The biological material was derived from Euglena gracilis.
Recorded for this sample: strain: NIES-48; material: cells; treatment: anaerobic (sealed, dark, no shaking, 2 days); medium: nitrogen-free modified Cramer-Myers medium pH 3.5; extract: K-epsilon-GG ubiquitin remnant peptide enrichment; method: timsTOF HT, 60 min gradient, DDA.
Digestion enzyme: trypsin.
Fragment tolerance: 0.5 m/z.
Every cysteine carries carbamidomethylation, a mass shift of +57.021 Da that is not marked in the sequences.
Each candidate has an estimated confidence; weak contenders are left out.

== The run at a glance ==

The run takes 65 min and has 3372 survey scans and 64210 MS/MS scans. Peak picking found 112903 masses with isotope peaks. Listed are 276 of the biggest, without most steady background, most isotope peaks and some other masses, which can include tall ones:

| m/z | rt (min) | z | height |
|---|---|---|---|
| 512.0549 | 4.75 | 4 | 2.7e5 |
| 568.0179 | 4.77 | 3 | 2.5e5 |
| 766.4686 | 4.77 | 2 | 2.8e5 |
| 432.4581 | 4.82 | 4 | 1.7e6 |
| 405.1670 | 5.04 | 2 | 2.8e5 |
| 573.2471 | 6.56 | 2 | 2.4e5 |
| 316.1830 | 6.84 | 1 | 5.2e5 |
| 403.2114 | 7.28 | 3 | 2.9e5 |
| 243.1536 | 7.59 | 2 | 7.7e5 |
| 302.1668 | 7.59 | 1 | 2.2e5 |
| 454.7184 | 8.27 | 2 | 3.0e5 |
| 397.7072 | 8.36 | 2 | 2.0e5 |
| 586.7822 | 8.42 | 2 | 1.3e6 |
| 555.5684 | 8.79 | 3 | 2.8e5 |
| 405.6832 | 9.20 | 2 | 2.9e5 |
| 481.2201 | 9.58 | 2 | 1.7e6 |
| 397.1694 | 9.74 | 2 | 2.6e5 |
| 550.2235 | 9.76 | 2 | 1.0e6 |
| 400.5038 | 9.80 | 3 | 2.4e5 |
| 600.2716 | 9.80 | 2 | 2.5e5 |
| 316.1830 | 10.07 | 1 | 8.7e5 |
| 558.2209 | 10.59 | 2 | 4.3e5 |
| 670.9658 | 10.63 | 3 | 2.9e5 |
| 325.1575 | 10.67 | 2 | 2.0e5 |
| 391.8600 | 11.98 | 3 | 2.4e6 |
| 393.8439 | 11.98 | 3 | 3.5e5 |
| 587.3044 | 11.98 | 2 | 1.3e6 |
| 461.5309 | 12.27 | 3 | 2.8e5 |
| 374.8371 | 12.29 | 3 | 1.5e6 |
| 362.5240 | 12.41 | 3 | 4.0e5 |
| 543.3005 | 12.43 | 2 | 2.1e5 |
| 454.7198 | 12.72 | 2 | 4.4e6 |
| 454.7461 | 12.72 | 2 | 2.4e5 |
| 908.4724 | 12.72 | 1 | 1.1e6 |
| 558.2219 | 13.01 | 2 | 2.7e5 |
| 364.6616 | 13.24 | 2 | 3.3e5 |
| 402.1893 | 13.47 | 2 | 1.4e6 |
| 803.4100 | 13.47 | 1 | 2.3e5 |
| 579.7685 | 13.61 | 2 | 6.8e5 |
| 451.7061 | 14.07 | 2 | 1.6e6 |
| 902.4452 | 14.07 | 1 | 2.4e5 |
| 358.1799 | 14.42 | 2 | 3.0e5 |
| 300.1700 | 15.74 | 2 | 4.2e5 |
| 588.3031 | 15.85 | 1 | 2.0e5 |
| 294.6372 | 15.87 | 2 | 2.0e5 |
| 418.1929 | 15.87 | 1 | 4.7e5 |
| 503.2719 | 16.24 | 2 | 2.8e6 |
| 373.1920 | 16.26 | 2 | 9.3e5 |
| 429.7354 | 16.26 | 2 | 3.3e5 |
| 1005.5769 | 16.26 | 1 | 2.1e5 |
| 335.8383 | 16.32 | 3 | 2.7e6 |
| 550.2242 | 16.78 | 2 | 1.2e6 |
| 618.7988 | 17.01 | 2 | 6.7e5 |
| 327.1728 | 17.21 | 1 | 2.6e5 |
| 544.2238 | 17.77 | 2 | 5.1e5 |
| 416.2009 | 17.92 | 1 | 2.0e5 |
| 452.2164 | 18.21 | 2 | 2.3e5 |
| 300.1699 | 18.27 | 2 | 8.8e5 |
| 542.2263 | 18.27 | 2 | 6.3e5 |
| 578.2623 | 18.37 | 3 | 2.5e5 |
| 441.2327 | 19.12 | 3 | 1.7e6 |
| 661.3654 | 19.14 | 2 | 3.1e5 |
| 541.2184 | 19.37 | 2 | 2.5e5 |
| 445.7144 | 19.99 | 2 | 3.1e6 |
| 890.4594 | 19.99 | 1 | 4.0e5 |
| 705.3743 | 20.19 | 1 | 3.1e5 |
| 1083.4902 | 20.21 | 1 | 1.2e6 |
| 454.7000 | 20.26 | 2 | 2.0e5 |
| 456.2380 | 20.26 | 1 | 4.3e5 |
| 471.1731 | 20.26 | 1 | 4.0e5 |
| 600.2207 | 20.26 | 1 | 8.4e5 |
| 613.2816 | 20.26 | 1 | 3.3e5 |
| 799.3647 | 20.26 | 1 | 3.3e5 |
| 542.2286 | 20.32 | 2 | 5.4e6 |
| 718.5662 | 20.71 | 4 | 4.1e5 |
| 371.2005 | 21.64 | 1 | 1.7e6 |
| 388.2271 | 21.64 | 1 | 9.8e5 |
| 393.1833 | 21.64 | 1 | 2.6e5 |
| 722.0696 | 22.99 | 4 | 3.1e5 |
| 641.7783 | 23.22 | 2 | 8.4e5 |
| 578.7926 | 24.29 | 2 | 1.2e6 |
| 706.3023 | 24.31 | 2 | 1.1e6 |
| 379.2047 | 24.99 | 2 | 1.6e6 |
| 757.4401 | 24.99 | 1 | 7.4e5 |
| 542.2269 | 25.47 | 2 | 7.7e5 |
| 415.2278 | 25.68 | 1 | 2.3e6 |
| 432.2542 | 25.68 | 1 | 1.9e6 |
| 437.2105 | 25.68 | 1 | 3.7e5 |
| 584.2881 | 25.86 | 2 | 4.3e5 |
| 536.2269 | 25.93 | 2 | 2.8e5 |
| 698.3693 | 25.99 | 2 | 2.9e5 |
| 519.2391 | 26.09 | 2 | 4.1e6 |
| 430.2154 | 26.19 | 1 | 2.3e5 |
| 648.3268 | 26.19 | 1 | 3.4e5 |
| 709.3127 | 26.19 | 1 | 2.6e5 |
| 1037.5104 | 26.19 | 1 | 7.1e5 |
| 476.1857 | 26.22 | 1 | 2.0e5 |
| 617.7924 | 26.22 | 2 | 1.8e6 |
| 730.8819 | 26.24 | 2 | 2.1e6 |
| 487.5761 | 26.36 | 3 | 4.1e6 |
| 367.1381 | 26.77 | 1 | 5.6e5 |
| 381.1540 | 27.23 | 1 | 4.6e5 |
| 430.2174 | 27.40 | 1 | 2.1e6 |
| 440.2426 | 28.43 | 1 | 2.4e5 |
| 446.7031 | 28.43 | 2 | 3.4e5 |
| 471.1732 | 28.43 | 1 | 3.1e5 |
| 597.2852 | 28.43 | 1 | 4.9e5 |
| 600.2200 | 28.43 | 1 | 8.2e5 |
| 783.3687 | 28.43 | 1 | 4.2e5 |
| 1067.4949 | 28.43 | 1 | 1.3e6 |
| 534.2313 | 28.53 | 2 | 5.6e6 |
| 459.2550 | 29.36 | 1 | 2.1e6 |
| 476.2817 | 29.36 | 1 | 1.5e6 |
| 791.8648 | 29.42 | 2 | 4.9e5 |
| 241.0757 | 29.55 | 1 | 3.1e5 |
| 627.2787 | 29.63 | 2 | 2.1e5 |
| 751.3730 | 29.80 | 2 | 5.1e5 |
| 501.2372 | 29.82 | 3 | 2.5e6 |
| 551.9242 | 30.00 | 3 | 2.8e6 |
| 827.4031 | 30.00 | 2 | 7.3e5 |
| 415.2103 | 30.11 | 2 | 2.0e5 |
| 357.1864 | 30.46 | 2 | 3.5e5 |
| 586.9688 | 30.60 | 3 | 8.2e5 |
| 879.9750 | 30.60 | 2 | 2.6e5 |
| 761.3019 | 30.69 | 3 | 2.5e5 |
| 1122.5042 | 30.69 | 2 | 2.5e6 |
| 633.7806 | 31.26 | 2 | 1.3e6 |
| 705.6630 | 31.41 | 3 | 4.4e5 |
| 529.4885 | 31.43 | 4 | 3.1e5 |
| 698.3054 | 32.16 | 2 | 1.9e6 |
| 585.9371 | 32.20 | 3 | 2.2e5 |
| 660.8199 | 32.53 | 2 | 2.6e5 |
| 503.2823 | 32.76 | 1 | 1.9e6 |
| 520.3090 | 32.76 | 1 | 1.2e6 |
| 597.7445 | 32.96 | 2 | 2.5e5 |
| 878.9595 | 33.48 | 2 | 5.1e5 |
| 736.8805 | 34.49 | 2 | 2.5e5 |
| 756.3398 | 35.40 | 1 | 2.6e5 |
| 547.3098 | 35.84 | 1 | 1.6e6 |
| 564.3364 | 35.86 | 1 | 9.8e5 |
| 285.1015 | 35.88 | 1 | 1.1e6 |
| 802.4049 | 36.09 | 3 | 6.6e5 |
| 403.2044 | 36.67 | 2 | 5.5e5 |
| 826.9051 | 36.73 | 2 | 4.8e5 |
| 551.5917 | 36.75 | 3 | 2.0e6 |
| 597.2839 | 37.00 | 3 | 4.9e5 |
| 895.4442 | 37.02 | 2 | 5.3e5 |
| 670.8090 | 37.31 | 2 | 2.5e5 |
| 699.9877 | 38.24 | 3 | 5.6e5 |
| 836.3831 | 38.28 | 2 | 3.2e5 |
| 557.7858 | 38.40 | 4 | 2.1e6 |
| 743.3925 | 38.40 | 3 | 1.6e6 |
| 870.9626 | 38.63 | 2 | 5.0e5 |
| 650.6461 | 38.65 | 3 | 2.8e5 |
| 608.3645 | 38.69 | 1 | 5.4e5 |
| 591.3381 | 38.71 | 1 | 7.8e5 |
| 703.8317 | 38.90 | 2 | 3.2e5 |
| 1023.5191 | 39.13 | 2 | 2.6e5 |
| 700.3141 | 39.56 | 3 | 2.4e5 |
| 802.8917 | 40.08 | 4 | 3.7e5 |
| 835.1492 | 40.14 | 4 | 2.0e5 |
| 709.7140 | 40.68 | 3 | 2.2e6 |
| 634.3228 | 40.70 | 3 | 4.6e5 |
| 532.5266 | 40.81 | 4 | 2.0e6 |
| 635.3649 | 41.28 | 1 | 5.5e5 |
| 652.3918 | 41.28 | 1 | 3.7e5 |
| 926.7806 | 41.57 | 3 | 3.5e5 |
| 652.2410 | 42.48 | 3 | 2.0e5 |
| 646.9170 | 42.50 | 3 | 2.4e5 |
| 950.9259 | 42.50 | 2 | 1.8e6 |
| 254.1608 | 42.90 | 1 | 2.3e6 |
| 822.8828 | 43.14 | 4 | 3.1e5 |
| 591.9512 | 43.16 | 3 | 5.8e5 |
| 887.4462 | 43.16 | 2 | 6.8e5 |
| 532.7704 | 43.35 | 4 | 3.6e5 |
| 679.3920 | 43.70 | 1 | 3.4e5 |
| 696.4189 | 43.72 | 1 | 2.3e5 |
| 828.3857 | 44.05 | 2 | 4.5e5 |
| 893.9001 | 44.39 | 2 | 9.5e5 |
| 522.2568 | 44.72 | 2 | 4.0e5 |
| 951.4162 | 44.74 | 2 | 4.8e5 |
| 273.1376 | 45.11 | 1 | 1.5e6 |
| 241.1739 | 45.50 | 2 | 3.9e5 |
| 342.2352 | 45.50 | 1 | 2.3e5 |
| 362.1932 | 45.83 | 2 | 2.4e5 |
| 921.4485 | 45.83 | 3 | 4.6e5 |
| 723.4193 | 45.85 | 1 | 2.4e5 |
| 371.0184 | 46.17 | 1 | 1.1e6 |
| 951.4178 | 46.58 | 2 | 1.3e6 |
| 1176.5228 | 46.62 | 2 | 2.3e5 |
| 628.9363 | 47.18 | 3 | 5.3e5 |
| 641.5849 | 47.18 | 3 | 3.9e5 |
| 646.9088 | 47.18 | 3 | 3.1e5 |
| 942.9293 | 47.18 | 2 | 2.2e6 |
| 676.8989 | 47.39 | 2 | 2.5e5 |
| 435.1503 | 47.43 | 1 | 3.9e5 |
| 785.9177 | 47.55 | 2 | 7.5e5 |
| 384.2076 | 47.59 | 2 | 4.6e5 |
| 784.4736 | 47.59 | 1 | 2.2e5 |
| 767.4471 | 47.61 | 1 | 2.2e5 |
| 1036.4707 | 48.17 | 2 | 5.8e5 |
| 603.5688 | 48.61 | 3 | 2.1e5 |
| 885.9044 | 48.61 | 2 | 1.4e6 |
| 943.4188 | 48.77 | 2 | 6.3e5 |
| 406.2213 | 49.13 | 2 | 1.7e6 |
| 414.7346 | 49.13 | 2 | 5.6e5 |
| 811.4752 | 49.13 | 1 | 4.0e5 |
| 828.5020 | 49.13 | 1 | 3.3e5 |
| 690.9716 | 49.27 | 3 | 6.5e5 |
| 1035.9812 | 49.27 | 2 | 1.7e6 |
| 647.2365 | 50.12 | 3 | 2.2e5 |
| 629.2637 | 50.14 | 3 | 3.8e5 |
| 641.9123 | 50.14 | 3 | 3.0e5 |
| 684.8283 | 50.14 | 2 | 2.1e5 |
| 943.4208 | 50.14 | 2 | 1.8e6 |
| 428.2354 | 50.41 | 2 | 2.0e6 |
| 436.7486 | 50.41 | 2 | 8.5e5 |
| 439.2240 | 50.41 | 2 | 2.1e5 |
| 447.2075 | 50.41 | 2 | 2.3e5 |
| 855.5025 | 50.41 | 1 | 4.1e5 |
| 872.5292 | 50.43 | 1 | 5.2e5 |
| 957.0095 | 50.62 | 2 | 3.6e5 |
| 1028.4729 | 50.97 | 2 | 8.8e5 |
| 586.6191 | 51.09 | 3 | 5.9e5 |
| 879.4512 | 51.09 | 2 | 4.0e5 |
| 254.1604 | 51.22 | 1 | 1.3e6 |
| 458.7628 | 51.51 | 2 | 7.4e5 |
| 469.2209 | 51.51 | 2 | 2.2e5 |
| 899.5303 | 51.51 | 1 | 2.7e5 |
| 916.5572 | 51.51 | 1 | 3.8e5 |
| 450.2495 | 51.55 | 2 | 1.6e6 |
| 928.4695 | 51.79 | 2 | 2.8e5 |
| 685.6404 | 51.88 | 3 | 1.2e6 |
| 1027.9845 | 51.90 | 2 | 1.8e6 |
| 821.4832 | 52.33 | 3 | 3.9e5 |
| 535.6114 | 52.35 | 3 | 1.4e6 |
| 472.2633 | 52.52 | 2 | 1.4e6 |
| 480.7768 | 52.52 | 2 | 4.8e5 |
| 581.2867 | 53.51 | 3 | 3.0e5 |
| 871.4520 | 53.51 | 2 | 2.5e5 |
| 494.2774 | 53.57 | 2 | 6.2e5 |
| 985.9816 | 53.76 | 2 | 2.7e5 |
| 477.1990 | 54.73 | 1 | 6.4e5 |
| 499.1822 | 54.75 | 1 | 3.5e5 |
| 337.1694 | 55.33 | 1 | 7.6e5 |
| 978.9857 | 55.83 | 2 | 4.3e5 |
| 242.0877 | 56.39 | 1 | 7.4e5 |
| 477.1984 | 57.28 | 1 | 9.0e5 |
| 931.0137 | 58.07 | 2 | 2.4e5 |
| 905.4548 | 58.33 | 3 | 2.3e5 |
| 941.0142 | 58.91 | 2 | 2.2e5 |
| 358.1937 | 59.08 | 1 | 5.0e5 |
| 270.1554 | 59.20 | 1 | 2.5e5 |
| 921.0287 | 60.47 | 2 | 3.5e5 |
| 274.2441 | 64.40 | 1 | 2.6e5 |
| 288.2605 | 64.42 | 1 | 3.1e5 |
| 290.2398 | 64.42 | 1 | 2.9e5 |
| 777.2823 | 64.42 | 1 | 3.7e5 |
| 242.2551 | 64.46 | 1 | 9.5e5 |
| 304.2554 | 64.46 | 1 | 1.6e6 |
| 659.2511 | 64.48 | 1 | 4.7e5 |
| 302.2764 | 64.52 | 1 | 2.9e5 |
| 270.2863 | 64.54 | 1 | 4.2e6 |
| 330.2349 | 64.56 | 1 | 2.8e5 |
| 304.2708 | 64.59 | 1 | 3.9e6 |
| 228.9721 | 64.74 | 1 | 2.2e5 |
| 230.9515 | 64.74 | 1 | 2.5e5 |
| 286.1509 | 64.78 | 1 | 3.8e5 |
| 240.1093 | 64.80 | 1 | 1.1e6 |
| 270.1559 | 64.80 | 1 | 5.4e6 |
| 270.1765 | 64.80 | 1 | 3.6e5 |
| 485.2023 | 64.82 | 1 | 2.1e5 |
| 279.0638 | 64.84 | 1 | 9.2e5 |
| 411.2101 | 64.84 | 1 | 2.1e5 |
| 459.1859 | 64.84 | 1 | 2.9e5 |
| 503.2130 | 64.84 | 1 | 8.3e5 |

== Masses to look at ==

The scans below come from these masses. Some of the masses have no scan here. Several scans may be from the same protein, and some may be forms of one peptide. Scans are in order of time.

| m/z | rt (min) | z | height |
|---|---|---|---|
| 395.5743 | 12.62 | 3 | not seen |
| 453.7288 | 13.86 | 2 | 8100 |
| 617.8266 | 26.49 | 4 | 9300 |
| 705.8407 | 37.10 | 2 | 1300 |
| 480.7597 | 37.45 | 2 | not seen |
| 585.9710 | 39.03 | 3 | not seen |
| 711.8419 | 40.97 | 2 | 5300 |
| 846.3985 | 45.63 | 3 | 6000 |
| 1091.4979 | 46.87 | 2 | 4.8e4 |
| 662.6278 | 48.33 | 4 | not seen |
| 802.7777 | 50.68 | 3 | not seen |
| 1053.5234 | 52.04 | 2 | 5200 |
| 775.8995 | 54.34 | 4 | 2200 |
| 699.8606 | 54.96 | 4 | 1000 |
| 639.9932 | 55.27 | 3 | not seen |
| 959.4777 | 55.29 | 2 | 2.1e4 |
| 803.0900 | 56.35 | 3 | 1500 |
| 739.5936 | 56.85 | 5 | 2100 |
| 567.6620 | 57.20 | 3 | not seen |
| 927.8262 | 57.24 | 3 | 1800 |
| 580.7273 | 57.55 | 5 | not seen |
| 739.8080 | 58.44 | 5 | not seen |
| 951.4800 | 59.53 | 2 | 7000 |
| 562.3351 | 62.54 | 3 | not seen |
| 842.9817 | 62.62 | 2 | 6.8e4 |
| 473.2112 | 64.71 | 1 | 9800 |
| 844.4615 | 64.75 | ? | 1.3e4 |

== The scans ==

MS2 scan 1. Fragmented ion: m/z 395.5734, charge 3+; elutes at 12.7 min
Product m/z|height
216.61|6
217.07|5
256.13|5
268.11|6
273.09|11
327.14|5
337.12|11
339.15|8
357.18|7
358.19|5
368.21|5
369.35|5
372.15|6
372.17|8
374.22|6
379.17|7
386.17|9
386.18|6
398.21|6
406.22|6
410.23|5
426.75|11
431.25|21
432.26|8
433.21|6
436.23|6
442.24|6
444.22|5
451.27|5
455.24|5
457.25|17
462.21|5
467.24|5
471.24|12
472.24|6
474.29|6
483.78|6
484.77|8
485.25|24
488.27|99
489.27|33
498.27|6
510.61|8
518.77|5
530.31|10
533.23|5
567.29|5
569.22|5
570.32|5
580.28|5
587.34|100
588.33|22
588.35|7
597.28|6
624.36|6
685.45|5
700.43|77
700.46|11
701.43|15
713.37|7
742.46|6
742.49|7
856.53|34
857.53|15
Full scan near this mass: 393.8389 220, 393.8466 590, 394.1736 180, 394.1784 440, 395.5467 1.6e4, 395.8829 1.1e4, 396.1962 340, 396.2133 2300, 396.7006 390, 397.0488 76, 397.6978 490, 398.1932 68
ID: LSQGVIVK(gg)AR
Certainty: firm
Peak identities: 587.34 is y4, 488.27 is y3, 700.43 is y5, 856.53 is y7, 489.27 is y3+i, 485.25 is b5, 588.33 is y4+i, 857.53 is y7+i, 471.24 is y3-17, 386.17 is b4, 368.21 is b4-18, 580.28 is b6-18, 467.24 is b5-18

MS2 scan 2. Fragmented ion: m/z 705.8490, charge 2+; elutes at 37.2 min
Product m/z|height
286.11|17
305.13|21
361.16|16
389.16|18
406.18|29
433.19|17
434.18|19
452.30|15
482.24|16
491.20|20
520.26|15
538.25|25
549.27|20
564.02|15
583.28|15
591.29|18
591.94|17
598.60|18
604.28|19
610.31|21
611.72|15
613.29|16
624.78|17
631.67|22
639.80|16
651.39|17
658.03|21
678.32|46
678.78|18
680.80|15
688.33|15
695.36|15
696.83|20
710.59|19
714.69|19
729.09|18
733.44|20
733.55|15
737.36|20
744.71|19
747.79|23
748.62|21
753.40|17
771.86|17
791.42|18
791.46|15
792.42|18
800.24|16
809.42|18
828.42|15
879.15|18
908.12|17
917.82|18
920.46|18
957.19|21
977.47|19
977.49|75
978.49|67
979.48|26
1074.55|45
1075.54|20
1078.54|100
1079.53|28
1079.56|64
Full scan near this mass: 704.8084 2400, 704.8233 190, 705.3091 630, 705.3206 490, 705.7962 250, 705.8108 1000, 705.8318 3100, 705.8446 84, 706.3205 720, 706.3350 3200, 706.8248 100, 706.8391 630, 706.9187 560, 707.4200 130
ID: GGAFTGEISAEMIK
Certainty: firm
Peak identities: 1078.54 is y10, 977.49 is y9, 678.32 is y6, 406.18 is a5, 1079.53 is y10+i, 305.13 is a4, 491.20 is b6, 696.83 is prec-18^2, 733.44 is b8, 434.18 is b5, 591.29 is y5, 791.42 is y7, 920.46 is y8, 613.29 is y11^2, 520.26 is y4

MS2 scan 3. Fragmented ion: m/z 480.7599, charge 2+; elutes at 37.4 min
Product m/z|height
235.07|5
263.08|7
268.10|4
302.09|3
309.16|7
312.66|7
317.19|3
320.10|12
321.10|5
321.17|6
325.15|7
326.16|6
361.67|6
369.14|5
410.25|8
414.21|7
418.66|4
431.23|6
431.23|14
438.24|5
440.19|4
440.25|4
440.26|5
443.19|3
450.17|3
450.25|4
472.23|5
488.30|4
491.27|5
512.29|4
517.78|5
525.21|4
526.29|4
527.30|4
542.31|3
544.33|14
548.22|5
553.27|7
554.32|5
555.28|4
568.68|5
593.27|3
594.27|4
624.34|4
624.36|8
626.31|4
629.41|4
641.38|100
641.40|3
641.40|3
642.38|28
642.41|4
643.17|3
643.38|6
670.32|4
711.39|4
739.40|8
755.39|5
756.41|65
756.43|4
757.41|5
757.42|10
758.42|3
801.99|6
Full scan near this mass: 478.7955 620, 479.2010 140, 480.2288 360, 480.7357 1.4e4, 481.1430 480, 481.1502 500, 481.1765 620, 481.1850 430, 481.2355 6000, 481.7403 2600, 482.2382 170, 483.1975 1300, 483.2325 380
ID: GFDPLNLGK
Certainty: firm
Peak identities: 641.38 is y6, 756.41 is y7, 544.33 is y5, 431.23 is y4, 320.10 is b3, 739.40 is b7-18 or y7-17, 624.36 is y6-17, 414.21 is y4-17, 512.29 is b5-18, 626.31 is b6-18, 317.19 is y3, 302.09 is b3-18

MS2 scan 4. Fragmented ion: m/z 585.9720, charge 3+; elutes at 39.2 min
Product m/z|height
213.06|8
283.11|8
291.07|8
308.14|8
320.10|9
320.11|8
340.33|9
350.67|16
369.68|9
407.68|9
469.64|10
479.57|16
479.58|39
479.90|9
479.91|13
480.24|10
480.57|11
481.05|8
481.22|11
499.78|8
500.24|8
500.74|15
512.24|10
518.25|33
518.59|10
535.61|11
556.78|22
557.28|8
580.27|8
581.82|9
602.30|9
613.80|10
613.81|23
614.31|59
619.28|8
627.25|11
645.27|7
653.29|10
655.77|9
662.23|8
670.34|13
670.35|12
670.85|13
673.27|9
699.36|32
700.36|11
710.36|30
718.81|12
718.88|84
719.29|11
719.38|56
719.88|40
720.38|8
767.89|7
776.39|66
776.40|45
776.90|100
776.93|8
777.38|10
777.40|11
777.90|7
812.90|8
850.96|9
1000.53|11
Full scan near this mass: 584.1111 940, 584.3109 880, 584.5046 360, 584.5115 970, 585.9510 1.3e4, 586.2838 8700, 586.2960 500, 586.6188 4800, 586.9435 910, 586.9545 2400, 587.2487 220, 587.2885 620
ID: GFDPLNLGKDPNALER
Certainty: firm
Peak identities: 776.90 is y14^2, 718.88 is y13^2, 614.31 is y11^2, 479.58 is y13^3, 518.25 is y14^3, 699.36 is y6, 556.78 is y10^2, 500.74 is y9^2, 670.34 is b13^2 or y12^2, 700.36 is y6+i, 627.25 is b6-17, 512.24 is b5-18 or y14-18^3, 602.30 is y5, 407.68 is b8^2 or y7^2, 320.10 is b3, 580.27 is prec-18^3

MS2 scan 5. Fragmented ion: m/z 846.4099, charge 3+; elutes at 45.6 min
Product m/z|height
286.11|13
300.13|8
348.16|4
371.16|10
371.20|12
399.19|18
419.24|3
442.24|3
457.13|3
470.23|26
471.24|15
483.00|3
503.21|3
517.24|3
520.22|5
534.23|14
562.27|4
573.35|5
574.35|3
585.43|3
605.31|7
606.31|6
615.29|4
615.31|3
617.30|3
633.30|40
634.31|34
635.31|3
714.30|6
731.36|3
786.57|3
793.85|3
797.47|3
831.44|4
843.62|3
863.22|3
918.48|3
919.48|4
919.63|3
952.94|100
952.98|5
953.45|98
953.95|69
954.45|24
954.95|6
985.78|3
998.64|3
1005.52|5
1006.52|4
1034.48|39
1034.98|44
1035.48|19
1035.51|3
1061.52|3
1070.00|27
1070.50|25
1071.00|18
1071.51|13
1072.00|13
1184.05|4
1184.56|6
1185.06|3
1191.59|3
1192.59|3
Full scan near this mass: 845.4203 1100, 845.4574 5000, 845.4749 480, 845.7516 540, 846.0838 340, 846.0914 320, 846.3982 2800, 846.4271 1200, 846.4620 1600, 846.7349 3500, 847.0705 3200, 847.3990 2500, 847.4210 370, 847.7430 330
ID: VADIAYPGADPFEWSSEEAK(gg)LK
Certainty: good
Peak identities: 952.94 is y16^2, 1034.98 is y17^2, 633.30 is b6, 1070.00 is y18^2, 470.23 is b5, 1070.50 is b11, 399.19 is b4, 286.11 is b3, 371.20 is a4, 605.31 is a6, 573.35 is y4, 1005.52 is y8, 1184.05 is y20^2, 615.29 is b6-18, 831.44 is y6, 503.21 is y8^2, 1191.59 is y9, 918.48 is y7, 1192.59 is y9+i, 442.24 is a5

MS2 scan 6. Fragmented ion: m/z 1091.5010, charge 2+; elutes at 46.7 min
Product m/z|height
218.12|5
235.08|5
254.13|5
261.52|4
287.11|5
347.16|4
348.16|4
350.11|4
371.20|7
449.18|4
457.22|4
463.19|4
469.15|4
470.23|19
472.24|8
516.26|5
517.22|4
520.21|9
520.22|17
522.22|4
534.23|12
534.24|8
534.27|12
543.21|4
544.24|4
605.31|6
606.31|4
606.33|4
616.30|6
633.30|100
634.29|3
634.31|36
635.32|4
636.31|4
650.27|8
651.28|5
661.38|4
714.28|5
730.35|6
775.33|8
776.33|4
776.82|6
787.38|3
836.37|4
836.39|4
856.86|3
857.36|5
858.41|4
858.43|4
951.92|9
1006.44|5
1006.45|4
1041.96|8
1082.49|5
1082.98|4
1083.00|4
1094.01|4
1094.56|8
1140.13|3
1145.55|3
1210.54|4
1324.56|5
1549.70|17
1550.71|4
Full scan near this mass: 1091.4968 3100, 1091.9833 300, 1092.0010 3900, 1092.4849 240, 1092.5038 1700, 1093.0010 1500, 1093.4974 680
Compared with scan 5, the neutral mass is about 355.22 Da lighter. The peaks in common include that scan's b5 and b6. Moved by the same mass, divided by the ion's charge: scan 5's y4 to 218.12 (y2 here), y8 to 650.27 (y6 here), y9 to 836.37 (y7 here), y16^2 to 775.33 (y14^2 here), y20^2 to 1006.44 (y18^2 here).
ID: VADIAYPGADPFEWSSEEAK
Certainty: firm
Peak identities: 633.30 is b6, 470.23 is b5, 1549.70 is y14, 650.27 is y6, 1041.96 is y19^2, 775.33 is y14^2, 371.20 is a4, 730.35 is b7, 616.30 is b6-17, 218.12 is y2, 1006.44 is y18^2, 1082.49 is prec-18^2, 1324.56 is y11, 858.43 is b9, 836.37 is y7, 347.16 is y3, 1550.71 is y14+i, 634.29 is b6+i, 856.86 is y15^2, 787.38 is b8

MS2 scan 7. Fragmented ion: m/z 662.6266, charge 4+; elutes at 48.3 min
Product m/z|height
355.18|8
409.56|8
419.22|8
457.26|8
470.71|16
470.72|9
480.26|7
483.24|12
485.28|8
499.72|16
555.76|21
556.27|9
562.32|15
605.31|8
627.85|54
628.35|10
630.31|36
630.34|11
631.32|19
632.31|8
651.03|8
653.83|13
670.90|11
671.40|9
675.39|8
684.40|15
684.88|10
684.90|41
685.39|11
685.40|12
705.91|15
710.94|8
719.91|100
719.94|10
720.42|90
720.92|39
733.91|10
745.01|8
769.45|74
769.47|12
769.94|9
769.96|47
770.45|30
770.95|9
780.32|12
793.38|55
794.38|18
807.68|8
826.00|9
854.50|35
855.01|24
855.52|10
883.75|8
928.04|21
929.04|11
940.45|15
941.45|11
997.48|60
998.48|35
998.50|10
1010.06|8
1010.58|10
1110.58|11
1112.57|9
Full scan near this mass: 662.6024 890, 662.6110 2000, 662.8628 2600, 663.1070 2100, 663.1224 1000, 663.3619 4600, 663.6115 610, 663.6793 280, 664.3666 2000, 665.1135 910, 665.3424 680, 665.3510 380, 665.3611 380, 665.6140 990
ID: LKELKNGRLAMIAVLGFYFQHAK
Certainty: firm
Peak identities: 719.91 is b13^2, 769.45 is b14^2, 997.48 is y8, 793.38 is y6, 627.85 is b11^2, 684.90 is b12^2, 630.31 is y5, 998.48 is y8+i, 854.50 is b16^2, 928.04 is b17^2, 794.38 is y6+i, 940.45 is y7, 562.32 is b10^2, 483.24 is y4, 941.45 is y7+i, 1110.58 is y9, 826.00 is b15^2, 355.18 is y3, 710.94 is b13-18^2, 480.26 is b13^3

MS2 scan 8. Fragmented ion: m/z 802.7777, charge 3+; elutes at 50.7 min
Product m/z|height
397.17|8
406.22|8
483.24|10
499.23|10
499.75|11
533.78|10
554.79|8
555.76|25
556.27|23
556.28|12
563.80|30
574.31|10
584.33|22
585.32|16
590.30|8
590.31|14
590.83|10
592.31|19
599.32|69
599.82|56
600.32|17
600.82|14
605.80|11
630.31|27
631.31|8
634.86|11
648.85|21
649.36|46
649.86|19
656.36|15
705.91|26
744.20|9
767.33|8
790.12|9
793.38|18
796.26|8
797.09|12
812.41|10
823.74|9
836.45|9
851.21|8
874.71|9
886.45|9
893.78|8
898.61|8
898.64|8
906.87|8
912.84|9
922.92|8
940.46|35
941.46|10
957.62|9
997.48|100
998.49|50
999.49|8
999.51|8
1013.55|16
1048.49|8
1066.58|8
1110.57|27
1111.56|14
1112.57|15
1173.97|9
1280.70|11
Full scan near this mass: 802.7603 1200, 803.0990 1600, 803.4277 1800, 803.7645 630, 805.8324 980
Compared with scan 7, this peptide measures about 241.17 Da lighter. Recurring here: that scan's y4, y5, y6, y7, y8 and y9. Moved by the same mass, divided by the ion's charge: scan 7's b13^2 to 599.32 (b11^2 here), b14^2 to 649.36 (b12^2 here), b15^2 to 705.91 (b13^2 here).
ID: ELKNGRLAMIAVLGFYFQHAK
Certainty: firm
Peak identities: 997.48 is y8, 599.32 is b11^2, 998.49 is y8+i, 649.36 is b12^2, 940.46 is y7, 563.80 is b10^2, 630.31 is y5, 1110.57 is y9, 705.91 is b13^2, 793.38 is y6, 1013.55 is b9, 1111.56 is y9+i, 590.31 is b11-18^2, 797.09 is prec-18^3, 605.80 is y10^2, 1280.70 is y11, 941.46 is y7+i, 483.24 is y4, 499.23 is y8^2, 406.22 is b7^2, 631.31 is y5+i, 554.79 is b10-18^2

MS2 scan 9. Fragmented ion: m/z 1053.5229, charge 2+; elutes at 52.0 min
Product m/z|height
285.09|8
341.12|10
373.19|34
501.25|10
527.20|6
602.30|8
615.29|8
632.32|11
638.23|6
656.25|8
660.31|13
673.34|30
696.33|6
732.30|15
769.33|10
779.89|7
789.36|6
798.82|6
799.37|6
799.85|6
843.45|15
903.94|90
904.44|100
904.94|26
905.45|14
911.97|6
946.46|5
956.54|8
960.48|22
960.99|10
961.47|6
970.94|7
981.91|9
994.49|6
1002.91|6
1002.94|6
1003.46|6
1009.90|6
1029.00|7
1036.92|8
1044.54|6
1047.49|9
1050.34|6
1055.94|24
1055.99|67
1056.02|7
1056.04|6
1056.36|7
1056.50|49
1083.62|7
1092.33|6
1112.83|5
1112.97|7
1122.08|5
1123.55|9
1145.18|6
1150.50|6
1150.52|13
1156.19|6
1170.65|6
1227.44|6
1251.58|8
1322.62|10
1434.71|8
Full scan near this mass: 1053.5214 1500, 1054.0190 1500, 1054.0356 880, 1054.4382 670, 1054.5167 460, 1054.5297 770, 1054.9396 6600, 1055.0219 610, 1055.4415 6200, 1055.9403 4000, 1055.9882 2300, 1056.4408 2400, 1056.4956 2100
ID: GELPGDYGFDVLGLATQPTR
Certainty: firm
Peak identities: 904.44 is y17^2, 373.19 is y3, 673.34 is y6, 960.48 is y18^2, 732.30 is b7, 843.45 is y8, 1150.52 is b11, 501.25 is y4, 769.33 is y14^2 or y7-17, 602.30 is y5, 656.25 is y6-17, 956.54 is y9, 789.36 is b8, 1044.54 is prec-18^2, 1170.65 is y11

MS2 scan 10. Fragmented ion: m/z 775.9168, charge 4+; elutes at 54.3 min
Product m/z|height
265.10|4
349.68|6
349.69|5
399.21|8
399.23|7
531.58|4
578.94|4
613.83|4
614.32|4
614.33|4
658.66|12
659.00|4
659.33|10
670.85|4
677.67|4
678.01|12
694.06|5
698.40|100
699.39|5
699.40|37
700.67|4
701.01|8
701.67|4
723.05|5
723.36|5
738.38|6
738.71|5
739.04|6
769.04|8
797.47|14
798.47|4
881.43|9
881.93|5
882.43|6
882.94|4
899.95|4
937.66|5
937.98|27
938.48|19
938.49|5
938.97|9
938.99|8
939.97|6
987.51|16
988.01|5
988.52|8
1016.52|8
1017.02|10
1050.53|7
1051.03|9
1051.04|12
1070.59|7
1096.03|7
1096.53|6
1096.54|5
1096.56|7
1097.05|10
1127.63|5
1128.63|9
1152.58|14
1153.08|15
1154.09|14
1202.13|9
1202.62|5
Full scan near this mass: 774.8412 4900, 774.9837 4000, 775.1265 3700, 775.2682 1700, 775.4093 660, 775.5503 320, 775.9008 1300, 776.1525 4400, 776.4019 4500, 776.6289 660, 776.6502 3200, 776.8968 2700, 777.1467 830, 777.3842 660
ID: YRQGEIINGRWAM(ox)LGIVGCIVPELLAR
Certainty: good
Peak identities: 698.40 is y6, 937.98 is b16^2, 987.51 is b17^2, 1153.08 is b20^2, 797.47 is y7, 678.01 is b18^3, 881.43 is b15^2, 1202.13 is b21^2, 1070.59 is y9, 1096.03 is b19^2, 1127.63 is y10, 699.39 is y6+i, 798.47 is y7+i

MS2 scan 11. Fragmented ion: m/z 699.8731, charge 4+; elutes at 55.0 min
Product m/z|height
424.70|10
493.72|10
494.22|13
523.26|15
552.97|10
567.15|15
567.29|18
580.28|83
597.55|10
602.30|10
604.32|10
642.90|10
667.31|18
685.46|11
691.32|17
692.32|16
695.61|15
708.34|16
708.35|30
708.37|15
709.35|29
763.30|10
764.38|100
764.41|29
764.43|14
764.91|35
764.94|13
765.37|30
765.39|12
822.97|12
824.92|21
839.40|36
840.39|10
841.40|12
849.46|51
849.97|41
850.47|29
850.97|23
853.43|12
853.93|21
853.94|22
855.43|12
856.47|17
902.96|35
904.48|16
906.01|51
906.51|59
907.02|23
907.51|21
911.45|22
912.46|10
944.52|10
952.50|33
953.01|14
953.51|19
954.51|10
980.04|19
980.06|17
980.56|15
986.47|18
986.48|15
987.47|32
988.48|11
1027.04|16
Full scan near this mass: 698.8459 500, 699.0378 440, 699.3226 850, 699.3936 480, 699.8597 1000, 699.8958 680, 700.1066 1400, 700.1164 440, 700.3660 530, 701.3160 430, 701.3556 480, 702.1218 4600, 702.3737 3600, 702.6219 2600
ID: VKEVKNGRLAMLGMLGLFMQGFATGK
Certainty: good
Peak identities: 764.38 is b14^2, 580.28 is y6, 906.51 is b17^2, 849.46 is b16^2, 839.40 is y8, 708.35 is y7, 911.45 is b8, 986.47 is y9, 695.61 is prec-18^4, 523.26 is y5, 840.39 is y8+i, 912.46 is b8+i

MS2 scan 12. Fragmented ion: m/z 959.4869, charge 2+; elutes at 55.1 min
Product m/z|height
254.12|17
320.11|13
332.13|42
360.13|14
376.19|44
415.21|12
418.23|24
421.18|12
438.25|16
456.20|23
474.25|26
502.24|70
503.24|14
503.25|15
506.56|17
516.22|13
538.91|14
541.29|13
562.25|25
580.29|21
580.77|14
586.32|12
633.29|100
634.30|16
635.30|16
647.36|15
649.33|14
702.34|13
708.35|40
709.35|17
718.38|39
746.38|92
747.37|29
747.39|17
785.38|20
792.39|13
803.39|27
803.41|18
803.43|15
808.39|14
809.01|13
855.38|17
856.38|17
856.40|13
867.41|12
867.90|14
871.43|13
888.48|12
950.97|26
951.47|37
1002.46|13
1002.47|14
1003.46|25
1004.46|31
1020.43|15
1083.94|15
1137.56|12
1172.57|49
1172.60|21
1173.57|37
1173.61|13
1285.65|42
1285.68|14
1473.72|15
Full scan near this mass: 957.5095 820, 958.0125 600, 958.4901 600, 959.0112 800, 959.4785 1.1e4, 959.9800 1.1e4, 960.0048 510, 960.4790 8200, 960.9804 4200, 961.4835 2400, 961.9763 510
ID: LAM(ox)LGMLGLFM(ox)QGFATGK
Certainty: firm
Peak identities: 633.29 is b6, 746.38 is b7, 502.24 is b5, 1172.57 is y11, 376.19 is y4, 1285.65 is y12, 332.13 is b3, 708.35 is y7, 718.38 is a7, 951.47 is prec-17^2, 747.37 is b7+i, 803.39 is b8, 474.25 is a5, 562.25 is y6-18, 580.29 is y6, 785.38 is b8-18, 855.38 is y8, 709.35 is y7+i, 634.30 is b6+i, 1473.72 is y14, 1002.47 is y9, 503.24 is b5+i, 867.41 is y16^2, 888.48 is a9

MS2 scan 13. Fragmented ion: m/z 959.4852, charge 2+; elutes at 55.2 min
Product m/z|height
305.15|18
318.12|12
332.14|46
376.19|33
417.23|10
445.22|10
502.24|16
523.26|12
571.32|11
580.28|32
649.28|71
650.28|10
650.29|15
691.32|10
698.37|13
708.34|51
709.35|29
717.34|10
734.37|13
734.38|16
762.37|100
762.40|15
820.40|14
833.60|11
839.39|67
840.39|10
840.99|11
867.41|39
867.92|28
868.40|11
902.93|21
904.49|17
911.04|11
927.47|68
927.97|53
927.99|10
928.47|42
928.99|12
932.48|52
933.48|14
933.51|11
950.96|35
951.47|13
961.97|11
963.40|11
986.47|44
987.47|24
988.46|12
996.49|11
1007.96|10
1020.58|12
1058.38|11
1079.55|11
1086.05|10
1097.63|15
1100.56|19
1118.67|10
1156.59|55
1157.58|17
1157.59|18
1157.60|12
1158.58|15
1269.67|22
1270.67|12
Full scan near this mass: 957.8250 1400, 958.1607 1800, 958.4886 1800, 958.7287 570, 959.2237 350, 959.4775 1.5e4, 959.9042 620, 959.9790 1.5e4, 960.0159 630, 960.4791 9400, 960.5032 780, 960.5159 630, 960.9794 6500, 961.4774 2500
Same precursor as scan 12 and at about the same time. A modification may sit on another residue here, which would move the fragments between the two sites. The peaks in common include that scan's b3, b5, y4, y6, y7 and y16^2.
ID: LAM(ox)LGM(ox)LGLFMQGFATGK
Certainty: firm
Peak identities: 762.37 is b7, 649.28 is b6, 839.39 is y8, 1156.59 is y11, 932.48 is b9, 708.34 is y7, 332.14 is b3, 986.47 is y9, 867.41 is y16^2, 376.19 is y4, 580.28 is y6, 709.35 is y7+i, 987.47 is y9+i, 1269.67 is y12, 902.93 is y17^2, 305.15 is y3, 1157.58 is y11+i, 904.49 is a9, 734.38 is a7, 502.24 is b5, 933.48 is b9+i, 523.26 is y5, 1270.67 is y12+i, 1079.55 is b10, 417.23 is a4, 691.32 is y7-17, 445.22 is b4, 650.28 is b6+i, 840.39 is y8+i

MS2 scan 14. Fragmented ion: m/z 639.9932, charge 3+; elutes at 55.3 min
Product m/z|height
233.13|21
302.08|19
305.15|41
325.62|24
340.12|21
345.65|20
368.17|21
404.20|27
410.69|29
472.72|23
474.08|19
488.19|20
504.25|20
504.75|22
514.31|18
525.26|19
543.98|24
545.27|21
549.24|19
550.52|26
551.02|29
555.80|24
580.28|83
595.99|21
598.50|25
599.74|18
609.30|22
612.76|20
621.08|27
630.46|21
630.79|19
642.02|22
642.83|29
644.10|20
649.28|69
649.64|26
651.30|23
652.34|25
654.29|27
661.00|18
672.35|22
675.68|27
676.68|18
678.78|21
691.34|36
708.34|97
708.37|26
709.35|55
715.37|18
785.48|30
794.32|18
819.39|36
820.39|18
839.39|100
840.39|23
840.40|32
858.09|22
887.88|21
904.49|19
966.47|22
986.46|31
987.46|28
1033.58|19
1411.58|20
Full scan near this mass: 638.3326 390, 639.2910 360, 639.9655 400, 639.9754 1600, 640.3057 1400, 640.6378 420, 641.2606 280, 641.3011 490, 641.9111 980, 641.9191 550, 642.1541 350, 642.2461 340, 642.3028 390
The same neutral mass as scan 13, at another charge and at about the same time. Recurring here: that scan's b6, y3, y6, y7, y8 and y9.
ID: LAM(ox)LGM(ox)LGLFMQGFATGK
Certainty: good
Peak identities: 839.39 is y8, 708.34 is y7, 580.28 is y6, 649.28 is b6, 305.15 is y3, 819.39 is b8, 691.34 is y7-17, 986.46 is y9, 550.52 is y10^2, 840.39 is y8+i, 858.09 is b16^2, 661.00 is b12-18^2, 820.39 is b8+i

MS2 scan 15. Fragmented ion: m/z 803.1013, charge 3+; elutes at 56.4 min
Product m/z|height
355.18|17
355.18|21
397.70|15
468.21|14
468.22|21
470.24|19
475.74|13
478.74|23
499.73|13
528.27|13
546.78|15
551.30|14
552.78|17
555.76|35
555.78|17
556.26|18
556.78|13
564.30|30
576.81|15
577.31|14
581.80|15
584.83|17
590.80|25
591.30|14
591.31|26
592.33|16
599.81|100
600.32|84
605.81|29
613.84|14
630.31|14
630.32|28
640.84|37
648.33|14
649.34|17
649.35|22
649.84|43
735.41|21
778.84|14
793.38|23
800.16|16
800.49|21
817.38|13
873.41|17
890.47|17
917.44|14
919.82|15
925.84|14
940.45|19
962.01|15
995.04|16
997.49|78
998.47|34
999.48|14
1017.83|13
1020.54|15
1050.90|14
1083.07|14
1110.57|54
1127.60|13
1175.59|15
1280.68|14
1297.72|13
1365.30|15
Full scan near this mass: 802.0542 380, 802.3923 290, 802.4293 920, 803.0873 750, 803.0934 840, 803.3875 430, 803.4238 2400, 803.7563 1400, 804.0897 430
Against scan 8, the neutral mass is about 0.97 Da heavier. Recurring here: scan 8's b12^2, y5, y6, y7, y8, y9, y10^2 and y11.
ID: ELKN(deam)GRLAMIAVLGFYFQHAK
Certainty: fair
Peak identities: 599.81 is b11^2, 997.49 is y8, 1110.57 is y9, 649.84 is b12^2, 640.84 is y11^2, 998.47 is y8+i, 564.30 is b10^2, 605.81 is y10^2, 630.32 is y5, 590.80 is b11-18^2, 793.38 is y6, 355.18 is y3, 468.22 is b4-18, 940.45 is y7, 962.01 is y17^2, 1083.07 is y19^2, 1280.68 is y11, 1297.72 is b12, 1127.60 is b10

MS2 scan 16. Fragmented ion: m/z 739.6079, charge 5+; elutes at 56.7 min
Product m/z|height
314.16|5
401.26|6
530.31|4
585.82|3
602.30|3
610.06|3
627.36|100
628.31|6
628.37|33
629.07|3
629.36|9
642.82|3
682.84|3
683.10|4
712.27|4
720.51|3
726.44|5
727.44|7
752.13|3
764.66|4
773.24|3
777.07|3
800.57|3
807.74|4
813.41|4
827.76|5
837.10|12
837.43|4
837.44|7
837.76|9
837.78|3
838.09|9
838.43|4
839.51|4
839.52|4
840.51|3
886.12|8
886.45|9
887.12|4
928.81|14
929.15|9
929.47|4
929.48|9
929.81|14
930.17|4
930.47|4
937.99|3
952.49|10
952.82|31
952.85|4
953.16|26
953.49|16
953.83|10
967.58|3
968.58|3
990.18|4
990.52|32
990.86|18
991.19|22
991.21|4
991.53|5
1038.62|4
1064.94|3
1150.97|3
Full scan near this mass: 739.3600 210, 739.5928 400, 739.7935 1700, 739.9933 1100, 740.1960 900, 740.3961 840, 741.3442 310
ID: NPNALERFRVSEVFHGRLAMLAFAGALVPELLR
Certainty: good
Peak identities: 627.36 is y5, 990.52 is b27^3, 952.82 is b26^3, 928.81 is b25^3, 837.10 is b22^3, 886.45 is b23^3, 401.26 is y3, 628.31 is y5+i, 726.44 is y6, 839.52 is y7, 530.31 is y4, 1038.62 is y10, 967.58 is y9

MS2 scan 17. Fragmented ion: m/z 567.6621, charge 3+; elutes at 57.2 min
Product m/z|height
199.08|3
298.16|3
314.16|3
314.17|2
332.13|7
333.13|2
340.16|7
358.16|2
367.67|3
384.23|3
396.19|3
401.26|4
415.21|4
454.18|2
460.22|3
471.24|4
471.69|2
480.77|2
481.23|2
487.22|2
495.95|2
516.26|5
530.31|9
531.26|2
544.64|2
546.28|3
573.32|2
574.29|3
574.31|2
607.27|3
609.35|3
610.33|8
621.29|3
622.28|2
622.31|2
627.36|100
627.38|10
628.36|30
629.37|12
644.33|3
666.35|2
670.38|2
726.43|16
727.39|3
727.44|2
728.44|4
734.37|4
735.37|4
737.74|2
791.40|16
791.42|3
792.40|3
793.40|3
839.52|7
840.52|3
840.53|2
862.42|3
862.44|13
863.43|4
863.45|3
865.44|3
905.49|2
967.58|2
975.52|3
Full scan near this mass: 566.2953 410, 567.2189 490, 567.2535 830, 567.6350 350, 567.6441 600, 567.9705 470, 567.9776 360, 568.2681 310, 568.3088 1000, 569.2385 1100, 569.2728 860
Compared with scan 16, this peptide measures about 1993.04 Da lighter. Recurring here: that scan's y3, y4, y5, y6, y7 and y9.
ID: LAM(ox)LAFAGALVPELLR
Certainty: firm
Peak identities: 627.36 is y5, 726.43 is y6, 791.40 is b8, 862.44 is b9, 530.31 is y4, 610.33 is y5-17, 332.13 is b3, 839.52 is y7, 516.26 is b5, 863.43 is b9+i, 734.37 is b7, 401.26 is y3, 840.52 is y7+i, 975.52 is b10, 727.39 is y6+i, 609.35 is y5-18, 384.23 is y3-17, 967.58 is y9, 531.26 is y4+i

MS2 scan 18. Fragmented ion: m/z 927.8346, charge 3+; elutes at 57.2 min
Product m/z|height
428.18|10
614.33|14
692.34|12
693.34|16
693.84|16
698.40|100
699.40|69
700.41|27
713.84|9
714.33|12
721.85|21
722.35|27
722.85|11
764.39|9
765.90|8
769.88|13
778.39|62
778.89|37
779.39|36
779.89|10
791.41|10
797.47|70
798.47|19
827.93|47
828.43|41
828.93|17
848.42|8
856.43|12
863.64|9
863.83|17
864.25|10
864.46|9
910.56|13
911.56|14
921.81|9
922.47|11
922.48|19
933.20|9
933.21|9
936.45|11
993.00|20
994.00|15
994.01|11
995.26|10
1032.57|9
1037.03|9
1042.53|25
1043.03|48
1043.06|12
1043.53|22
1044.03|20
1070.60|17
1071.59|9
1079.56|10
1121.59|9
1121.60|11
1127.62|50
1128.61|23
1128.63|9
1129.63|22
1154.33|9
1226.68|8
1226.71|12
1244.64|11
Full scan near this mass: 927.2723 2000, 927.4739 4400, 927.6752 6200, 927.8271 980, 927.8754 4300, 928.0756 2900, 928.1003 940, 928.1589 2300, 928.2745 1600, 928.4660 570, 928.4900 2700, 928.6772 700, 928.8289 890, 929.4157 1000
Compared with scan 10, this peptide measures about 319.16 Da lighter. Recurring here: scan 10's y6, y7, y9 and y10. Shifted by that mass, divided by the ion's charge: scan 10's b15^2 to 721.85 (b13^2 here), b16^2 to 778.39 (b14^2 here), b17^2 to 827.93 (b15^2 here), b19^2 to 936.45 (b17^2 here), b21^2 to 1043.03 (b19^2 here).
ID: QGEIINGRWAM(ox)LGIVGCIVPELLAR
Certainty: firm
Peak identities: 698.40 is y6, 797.47 is y7, 778.39 is b14^2, 1127.62 is y10, 1043.03 is b19^2, 827.93 is b15^2, 1128.61 is y10+i, 721.85 is b13^2, 993.00 is b18^2, 798.47 is y7+i, 1070.60 is y9, 693.34 is b12^2, 910.56 is y8, 1226.71 is y11, 856.43 is b16^2, 936.45 is b17^2, 428.18 is b4, 864.46 is y16^2, 1071.59 is y9+i

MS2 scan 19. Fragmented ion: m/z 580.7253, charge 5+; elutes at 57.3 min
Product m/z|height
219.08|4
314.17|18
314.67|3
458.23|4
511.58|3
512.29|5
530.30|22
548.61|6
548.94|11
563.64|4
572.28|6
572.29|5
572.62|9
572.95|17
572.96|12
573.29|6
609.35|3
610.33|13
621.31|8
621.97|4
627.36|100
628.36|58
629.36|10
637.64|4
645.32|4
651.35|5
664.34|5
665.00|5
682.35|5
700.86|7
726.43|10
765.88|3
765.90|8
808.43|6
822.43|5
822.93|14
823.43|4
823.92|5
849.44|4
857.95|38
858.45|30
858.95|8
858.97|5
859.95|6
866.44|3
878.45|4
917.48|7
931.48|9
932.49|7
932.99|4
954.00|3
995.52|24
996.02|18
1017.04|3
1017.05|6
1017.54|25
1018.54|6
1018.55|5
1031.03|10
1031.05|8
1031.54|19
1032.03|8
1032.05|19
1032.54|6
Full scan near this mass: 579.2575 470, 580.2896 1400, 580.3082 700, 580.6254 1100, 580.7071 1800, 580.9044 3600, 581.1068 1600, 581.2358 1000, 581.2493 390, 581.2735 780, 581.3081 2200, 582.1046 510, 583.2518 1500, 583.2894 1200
Against scan 16, the neutral mass is about 794.41 Da lighter. The peaks in common include that scan's y4, y5 and y6. Shifted by that mass, divided by the ion's charge: scan 16's b22^3 to 572.62 (b15^3 here).
ID: FRVSEVFHGRLAMLAFAGALVPELLR
Certainty: firm
Peak identities: 627.36 is y5, 857.95 is b15^2, 995.52 is b18^2, 530.30 is y4, 314.17 is y5^2, 822.93 is b14^2, 610.33 is y5-17, 548.94 is b14^3, 726.43 is y6, 1031.03 is b19^2, 572.62 is b15^3, 931.48 is b16^2, 765.90 is b13^2, 512.29 is y4-18, 609.35 is y5-18

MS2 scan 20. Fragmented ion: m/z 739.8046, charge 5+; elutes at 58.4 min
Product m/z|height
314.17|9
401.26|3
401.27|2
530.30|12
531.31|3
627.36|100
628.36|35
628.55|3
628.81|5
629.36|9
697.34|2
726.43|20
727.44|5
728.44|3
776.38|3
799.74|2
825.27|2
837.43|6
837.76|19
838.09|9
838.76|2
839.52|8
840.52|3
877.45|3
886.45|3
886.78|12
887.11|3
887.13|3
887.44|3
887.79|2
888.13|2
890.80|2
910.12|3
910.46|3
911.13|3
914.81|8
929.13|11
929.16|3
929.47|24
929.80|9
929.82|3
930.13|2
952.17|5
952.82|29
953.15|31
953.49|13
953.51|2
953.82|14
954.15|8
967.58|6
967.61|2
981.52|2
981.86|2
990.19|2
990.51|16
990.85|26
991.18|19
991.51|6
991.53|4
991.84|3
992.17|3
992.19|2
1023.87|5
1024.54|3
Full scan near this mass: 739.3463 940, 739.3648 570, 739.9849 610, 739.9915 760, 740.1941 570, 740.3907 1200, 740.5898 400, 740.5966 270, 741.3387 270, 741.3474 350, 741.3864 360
Compared with scan 19, this peptide measures about 795.40 Da heavier. The peaks in common include that scan's y4, y5, y5^2 and y6. Moved by the same mass, divided by the ion's charge: scan 19's b15^3 to 837.76 (b22^3 here).
ID: DPNALERFRVSEVFHGRLAMLAFAGALVPELLR
Certainty: good
Peak identities: 627.36 is y5, 628.36 is y5+i, 953.15 is b26^3, 990.85 is b27^3, 929.47 is b25^3, 726.43 is y6, 837.76 is b22^3, 886.78 is b23^3, 530.30 is y4, 314.17 is y5^2, 839.52 is y7, 967.58 is y9, 727.44 is y6+i, 401.26 is y3, 531.31 is y4+i, 840.52 is y7+i

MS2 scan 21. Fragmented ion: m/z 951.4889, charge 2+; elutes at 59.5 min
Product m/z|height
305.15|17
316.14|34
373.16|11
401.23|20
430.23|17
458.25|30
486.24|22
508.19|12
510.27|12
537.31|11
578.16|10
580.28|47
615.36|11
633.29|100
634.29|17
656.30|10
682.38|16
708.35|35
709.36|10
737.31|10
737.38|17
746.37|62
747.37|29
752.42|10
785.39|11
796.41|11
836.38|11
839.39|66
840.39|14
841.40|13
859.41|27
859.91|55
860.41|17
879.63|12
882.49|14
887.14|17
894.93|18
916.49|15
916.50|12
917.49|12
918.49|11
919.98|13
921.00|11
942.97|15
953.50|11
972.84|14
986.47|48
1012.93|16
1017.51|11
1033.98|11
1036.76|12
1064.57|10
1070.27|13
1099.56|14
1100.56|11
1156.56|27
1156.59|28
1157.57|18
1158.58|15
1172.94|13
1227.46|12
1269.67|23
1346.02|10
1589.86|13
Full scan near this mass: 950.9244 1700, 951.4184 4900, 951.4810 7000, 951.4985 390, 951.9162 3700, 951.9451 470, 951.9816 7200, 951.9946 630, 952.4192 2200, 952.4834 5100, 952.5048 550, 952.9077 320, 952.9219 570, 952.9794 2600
Relative to scan 13, this peptide measures about 15.99 Da lighter. Shared peaks include scan 13's y3, y6, y7, y8, y9, y11 and y12. Moved by the same mass: scan 13's b3 to 316.14, b5 to 486.24, b6 to 633.29, b7 to 746.37, b9 to 916.49.
ID: LAMLGM(ox)LGLFMQGFATGK
Certainty: good
Could also be: LAM(ox)LGMLGLFMQGFATGK (speculative)
Peak identities for the first candidate: 633.29 is b6, 839.39 is y8, 746.37 is b7, 859.91 is y16^2, 986.47 is y9, 580.28 is y6, 708.35 is y7, 316.14 is b3, 458.25 is a5, 747.37 is b7+i, 1156.59 is y11, 1269.67 is y12, 486.24 is b5, 401.23 is a4, 1157.57 is y11+i, 894.93 is y17^2, 737.38 is y14^2, 305.15 is y3, 634.29 is b6+i, 916.49 is b9, 840.39 is y8+i, 1099.56 is y10, 785.39 is b8-18, 1100.56 is y10+i, 615.36 is b6-18, 709.36 is y7+i

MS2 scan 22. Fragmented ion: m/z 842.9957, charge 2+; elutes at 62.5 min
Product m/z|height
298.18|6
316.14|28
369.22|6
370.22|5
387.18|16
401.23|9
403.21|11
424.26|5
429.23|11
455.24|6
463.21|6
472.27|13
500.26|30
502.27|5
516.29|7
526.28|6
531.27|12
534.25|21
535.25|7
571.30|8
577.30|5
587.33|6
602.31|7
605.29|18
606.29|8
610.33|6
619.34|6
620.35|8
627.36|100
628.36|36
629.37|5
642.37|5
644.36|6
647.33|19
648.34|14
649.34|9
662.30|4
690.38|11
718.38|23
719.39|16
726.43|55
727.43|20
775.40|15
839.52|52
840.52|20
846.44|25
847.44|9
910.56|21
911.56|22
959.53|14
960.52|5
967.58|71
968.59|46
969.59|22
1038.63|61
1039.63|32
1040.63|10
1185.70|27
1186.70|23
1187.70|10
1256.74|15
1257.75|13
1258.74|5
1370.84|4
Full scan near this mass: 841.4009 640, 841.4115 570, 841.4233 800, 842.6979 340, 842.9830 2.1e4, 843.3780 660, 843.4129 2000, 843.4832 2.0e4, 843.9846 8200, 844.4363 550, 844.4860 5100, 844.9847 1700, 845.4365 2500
Against scan 17, the neutral mass is about 15.99 Da lighter. Recurring here: that scan's y3, y5, y6, y7 and y9. Moved by the same mass: scan 17's b3 to 316.14, b5 to 500.26, b7 to 718.38, b8 to 775.40, b9 to 846.44.
ID: LAMLAFAGALVPELLR
Certainty: firm
Peak identities: 627.36 is y5, 967.58 is y9, 1038.63 is y10, 726.43 is y6, 839.52 is y7, 968.59 is y9+i, 628.36 is y5+i, 1039.63 is y10+i, 500.26 is b5, 316.14 is b3, 1185.70 is y11, 846.44 is b9, 718.38 is b7, 1186.70 is y11+i, 910.56 is y8, 840.52 is y7+i, 727.43 is y6+i, 647.33 is b6, 1256.74 is y12, 775.40 is b8, 959.53 is b10, 1257.75 is y12+i, 472.27 is a5, 429.23 is b4, 690.38 is a7, 401.23 is y3, 847.44 is b9+i, 610.33 is y5-17, 619.34 is a6, 298.18 is b3-18, 960.52 is b10+i

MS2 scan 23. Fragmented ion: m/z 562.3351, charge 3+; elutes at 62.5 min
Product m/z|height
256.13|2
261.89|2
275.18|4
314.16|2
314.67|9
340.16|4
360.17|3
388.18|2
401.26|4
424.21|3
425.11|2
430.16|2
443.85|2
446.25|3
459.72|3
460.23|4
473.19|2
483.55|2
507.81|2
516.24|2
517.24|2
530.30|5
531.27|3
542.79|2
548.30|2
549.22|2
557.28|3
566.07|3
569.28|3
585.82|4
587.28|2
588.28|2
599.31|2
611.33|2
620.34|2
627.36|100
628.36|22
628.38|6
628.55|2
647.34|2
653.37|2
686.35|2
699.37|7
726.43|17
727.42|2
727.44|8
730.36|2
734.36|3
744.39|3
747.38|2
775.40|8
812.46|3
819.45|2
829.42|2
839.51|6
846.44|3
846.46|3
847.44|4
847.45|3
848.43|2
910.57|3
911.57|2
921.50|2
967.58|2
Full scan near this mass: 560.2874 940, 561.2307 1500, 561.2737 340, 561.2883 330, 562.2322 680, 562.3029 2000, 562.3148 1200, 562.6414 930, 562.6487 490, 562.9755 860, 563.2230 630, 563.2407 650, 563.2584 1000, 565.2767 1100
Same neutral mass as scan 22, at another charge and at about the same time. Shared peaks include scan 22's b6, b8, b9, y5, y6, y7, y8 and y9.
ID: LAMLAFAGALVPELLR
Certainty: firm
Peak identities: 627.36 is y5, 628.36 is y5+i, 726.43 is y6, 314.67 is y5^2, 775.40 is b8, 839.51 is y7, 530.30 is y4, 910.57 is y8, 846.44 is b9, 647.34 is b6, 727.42 is y6+i, 967.58 is y9, 911.57 is y8+i

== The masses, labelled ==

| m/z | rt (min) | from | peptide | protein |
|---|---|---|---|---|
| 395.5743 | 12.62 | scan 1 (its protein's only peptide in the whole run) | LSQGVIVK(gg)AR | 60S large subunit ribosomal protein uL15 variant 1 (A0A7L5NXZ9) (rests on one peptide) |
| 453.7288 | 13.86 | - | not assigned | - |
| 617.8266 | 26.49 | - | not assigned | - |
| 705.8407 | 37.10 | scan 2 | GGAFTGEISAEMIK | Triosephosphate isomerase (Q6VEG6) |
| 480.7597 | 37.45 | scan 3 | GFDPLNLGK | Lhca9 |
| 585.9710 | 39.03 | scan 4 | GFDPLNLGKDPNALER | Lhca9 |
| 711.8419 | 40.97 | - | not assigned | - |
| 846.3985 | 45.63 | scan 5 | VADIAYPGADPFEWSSEEAK(gg)LK | Lhca9 |
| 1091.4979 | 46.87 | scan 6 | VADIAYPGADPFEWSSEEAK | Lhca9 |
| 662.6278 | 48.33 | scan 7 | LKELKNGRLAMIAVLGFYFQHAK | Lhca9 |
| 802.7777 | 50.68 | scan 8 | ELKNGRLAMIAVLGFYFQHAK | Lhca9 |
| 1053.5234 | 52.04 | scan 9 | GELPGDYGFDVLGLATQPTR | Chloroplast light-harvesting complex II protein Lhcbm3 (A4QPH9) |
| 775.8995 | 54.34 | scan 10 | YRQGEIINGRWAM(ox)LGIVGCIVPELLAR | Chloroplast light-harvesting complex II protein Lhcbm3 (A4QPH9) |
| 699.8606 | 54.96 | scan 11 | VKEVKNGRLAMLGMLGLFMQGFATGK | Chloroplast light-harvesting complex II protein Lhcbm3 (A4QPH9) |
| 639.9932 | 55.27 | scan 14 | LAM(ox)LGM(ox)LGLFMQGFATGK | Chloroplast light-harvesting complex II protein Lhcbm3 (A4QPH9) |
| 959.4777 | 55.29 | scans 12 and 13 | LAM(ox)LGM(ox)LGLFMQGFATGK | Chloroplast light-harvesting complex II protein Lhcbm3 (A4QPH9) |
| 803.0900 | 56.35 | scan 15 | ELKN(deam)GRLAMIAVLGFYFQHAK (uncertain) | Lhca9, if the peptide is right |
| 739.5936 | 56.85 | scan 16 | NPNALERFRVSEVFHGRLAMLAFAGALVPELLR | Lhca9 |
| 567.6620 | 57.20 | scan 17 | LAM(ox)LAFAGALVPELLR | Lhca9 |
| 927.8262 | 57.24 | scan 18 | QGEIINGRWAM(ox)LGIVGCIVPELLAR | Chloroplast light-harvesting complex II protein Lhcbm3 (A4QPH9) |
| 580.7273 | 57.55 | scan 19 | FRVSEVFHGRLAMLAFAGALVPELLR | Lhca9 |
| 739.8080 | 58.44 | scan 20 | DPNALERFRVSEVFHGRLAMLAFAGALVPELLR | Lhca9 |
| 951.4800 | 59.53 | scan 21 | LAMLGM(ox)LGLFMQGFATGK (site uncertain) | Chloroplast light-harvesting complex II protein Lhcbm3 (A4QPH9) |
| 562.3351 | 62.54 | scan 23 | LAMLAFAGALVPELLR | Lhca9 |
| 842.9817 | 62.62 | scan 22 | LAMLAFAGALVPELLR | Lhca9 |
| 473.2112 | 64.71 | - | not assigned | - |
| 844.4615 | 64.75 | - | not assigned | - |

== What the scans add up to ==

- Scans 3, 4, 5, 6, 7, 8, 16, 17, 19, 20, 22 and 23: 10 peptides of Chloroplast light-harvesting complex I protein (Lhca9, A8HPE0, Euglena gracilis). These scans cover residues 4-36, 88-130, 196-211 and 406-438 of its 556 residues. Scan 15 may belong here too.
- Scans 9, 10, 11, 12, 13, 14, 18 and 21: 5 peptides of Chloroplast light-harvesting complex II protein Lhcbm3 (A4QPH9, Euglena gracilis). These scans cover residues 34-59, 126-145 and 149-175 of its 244 residues.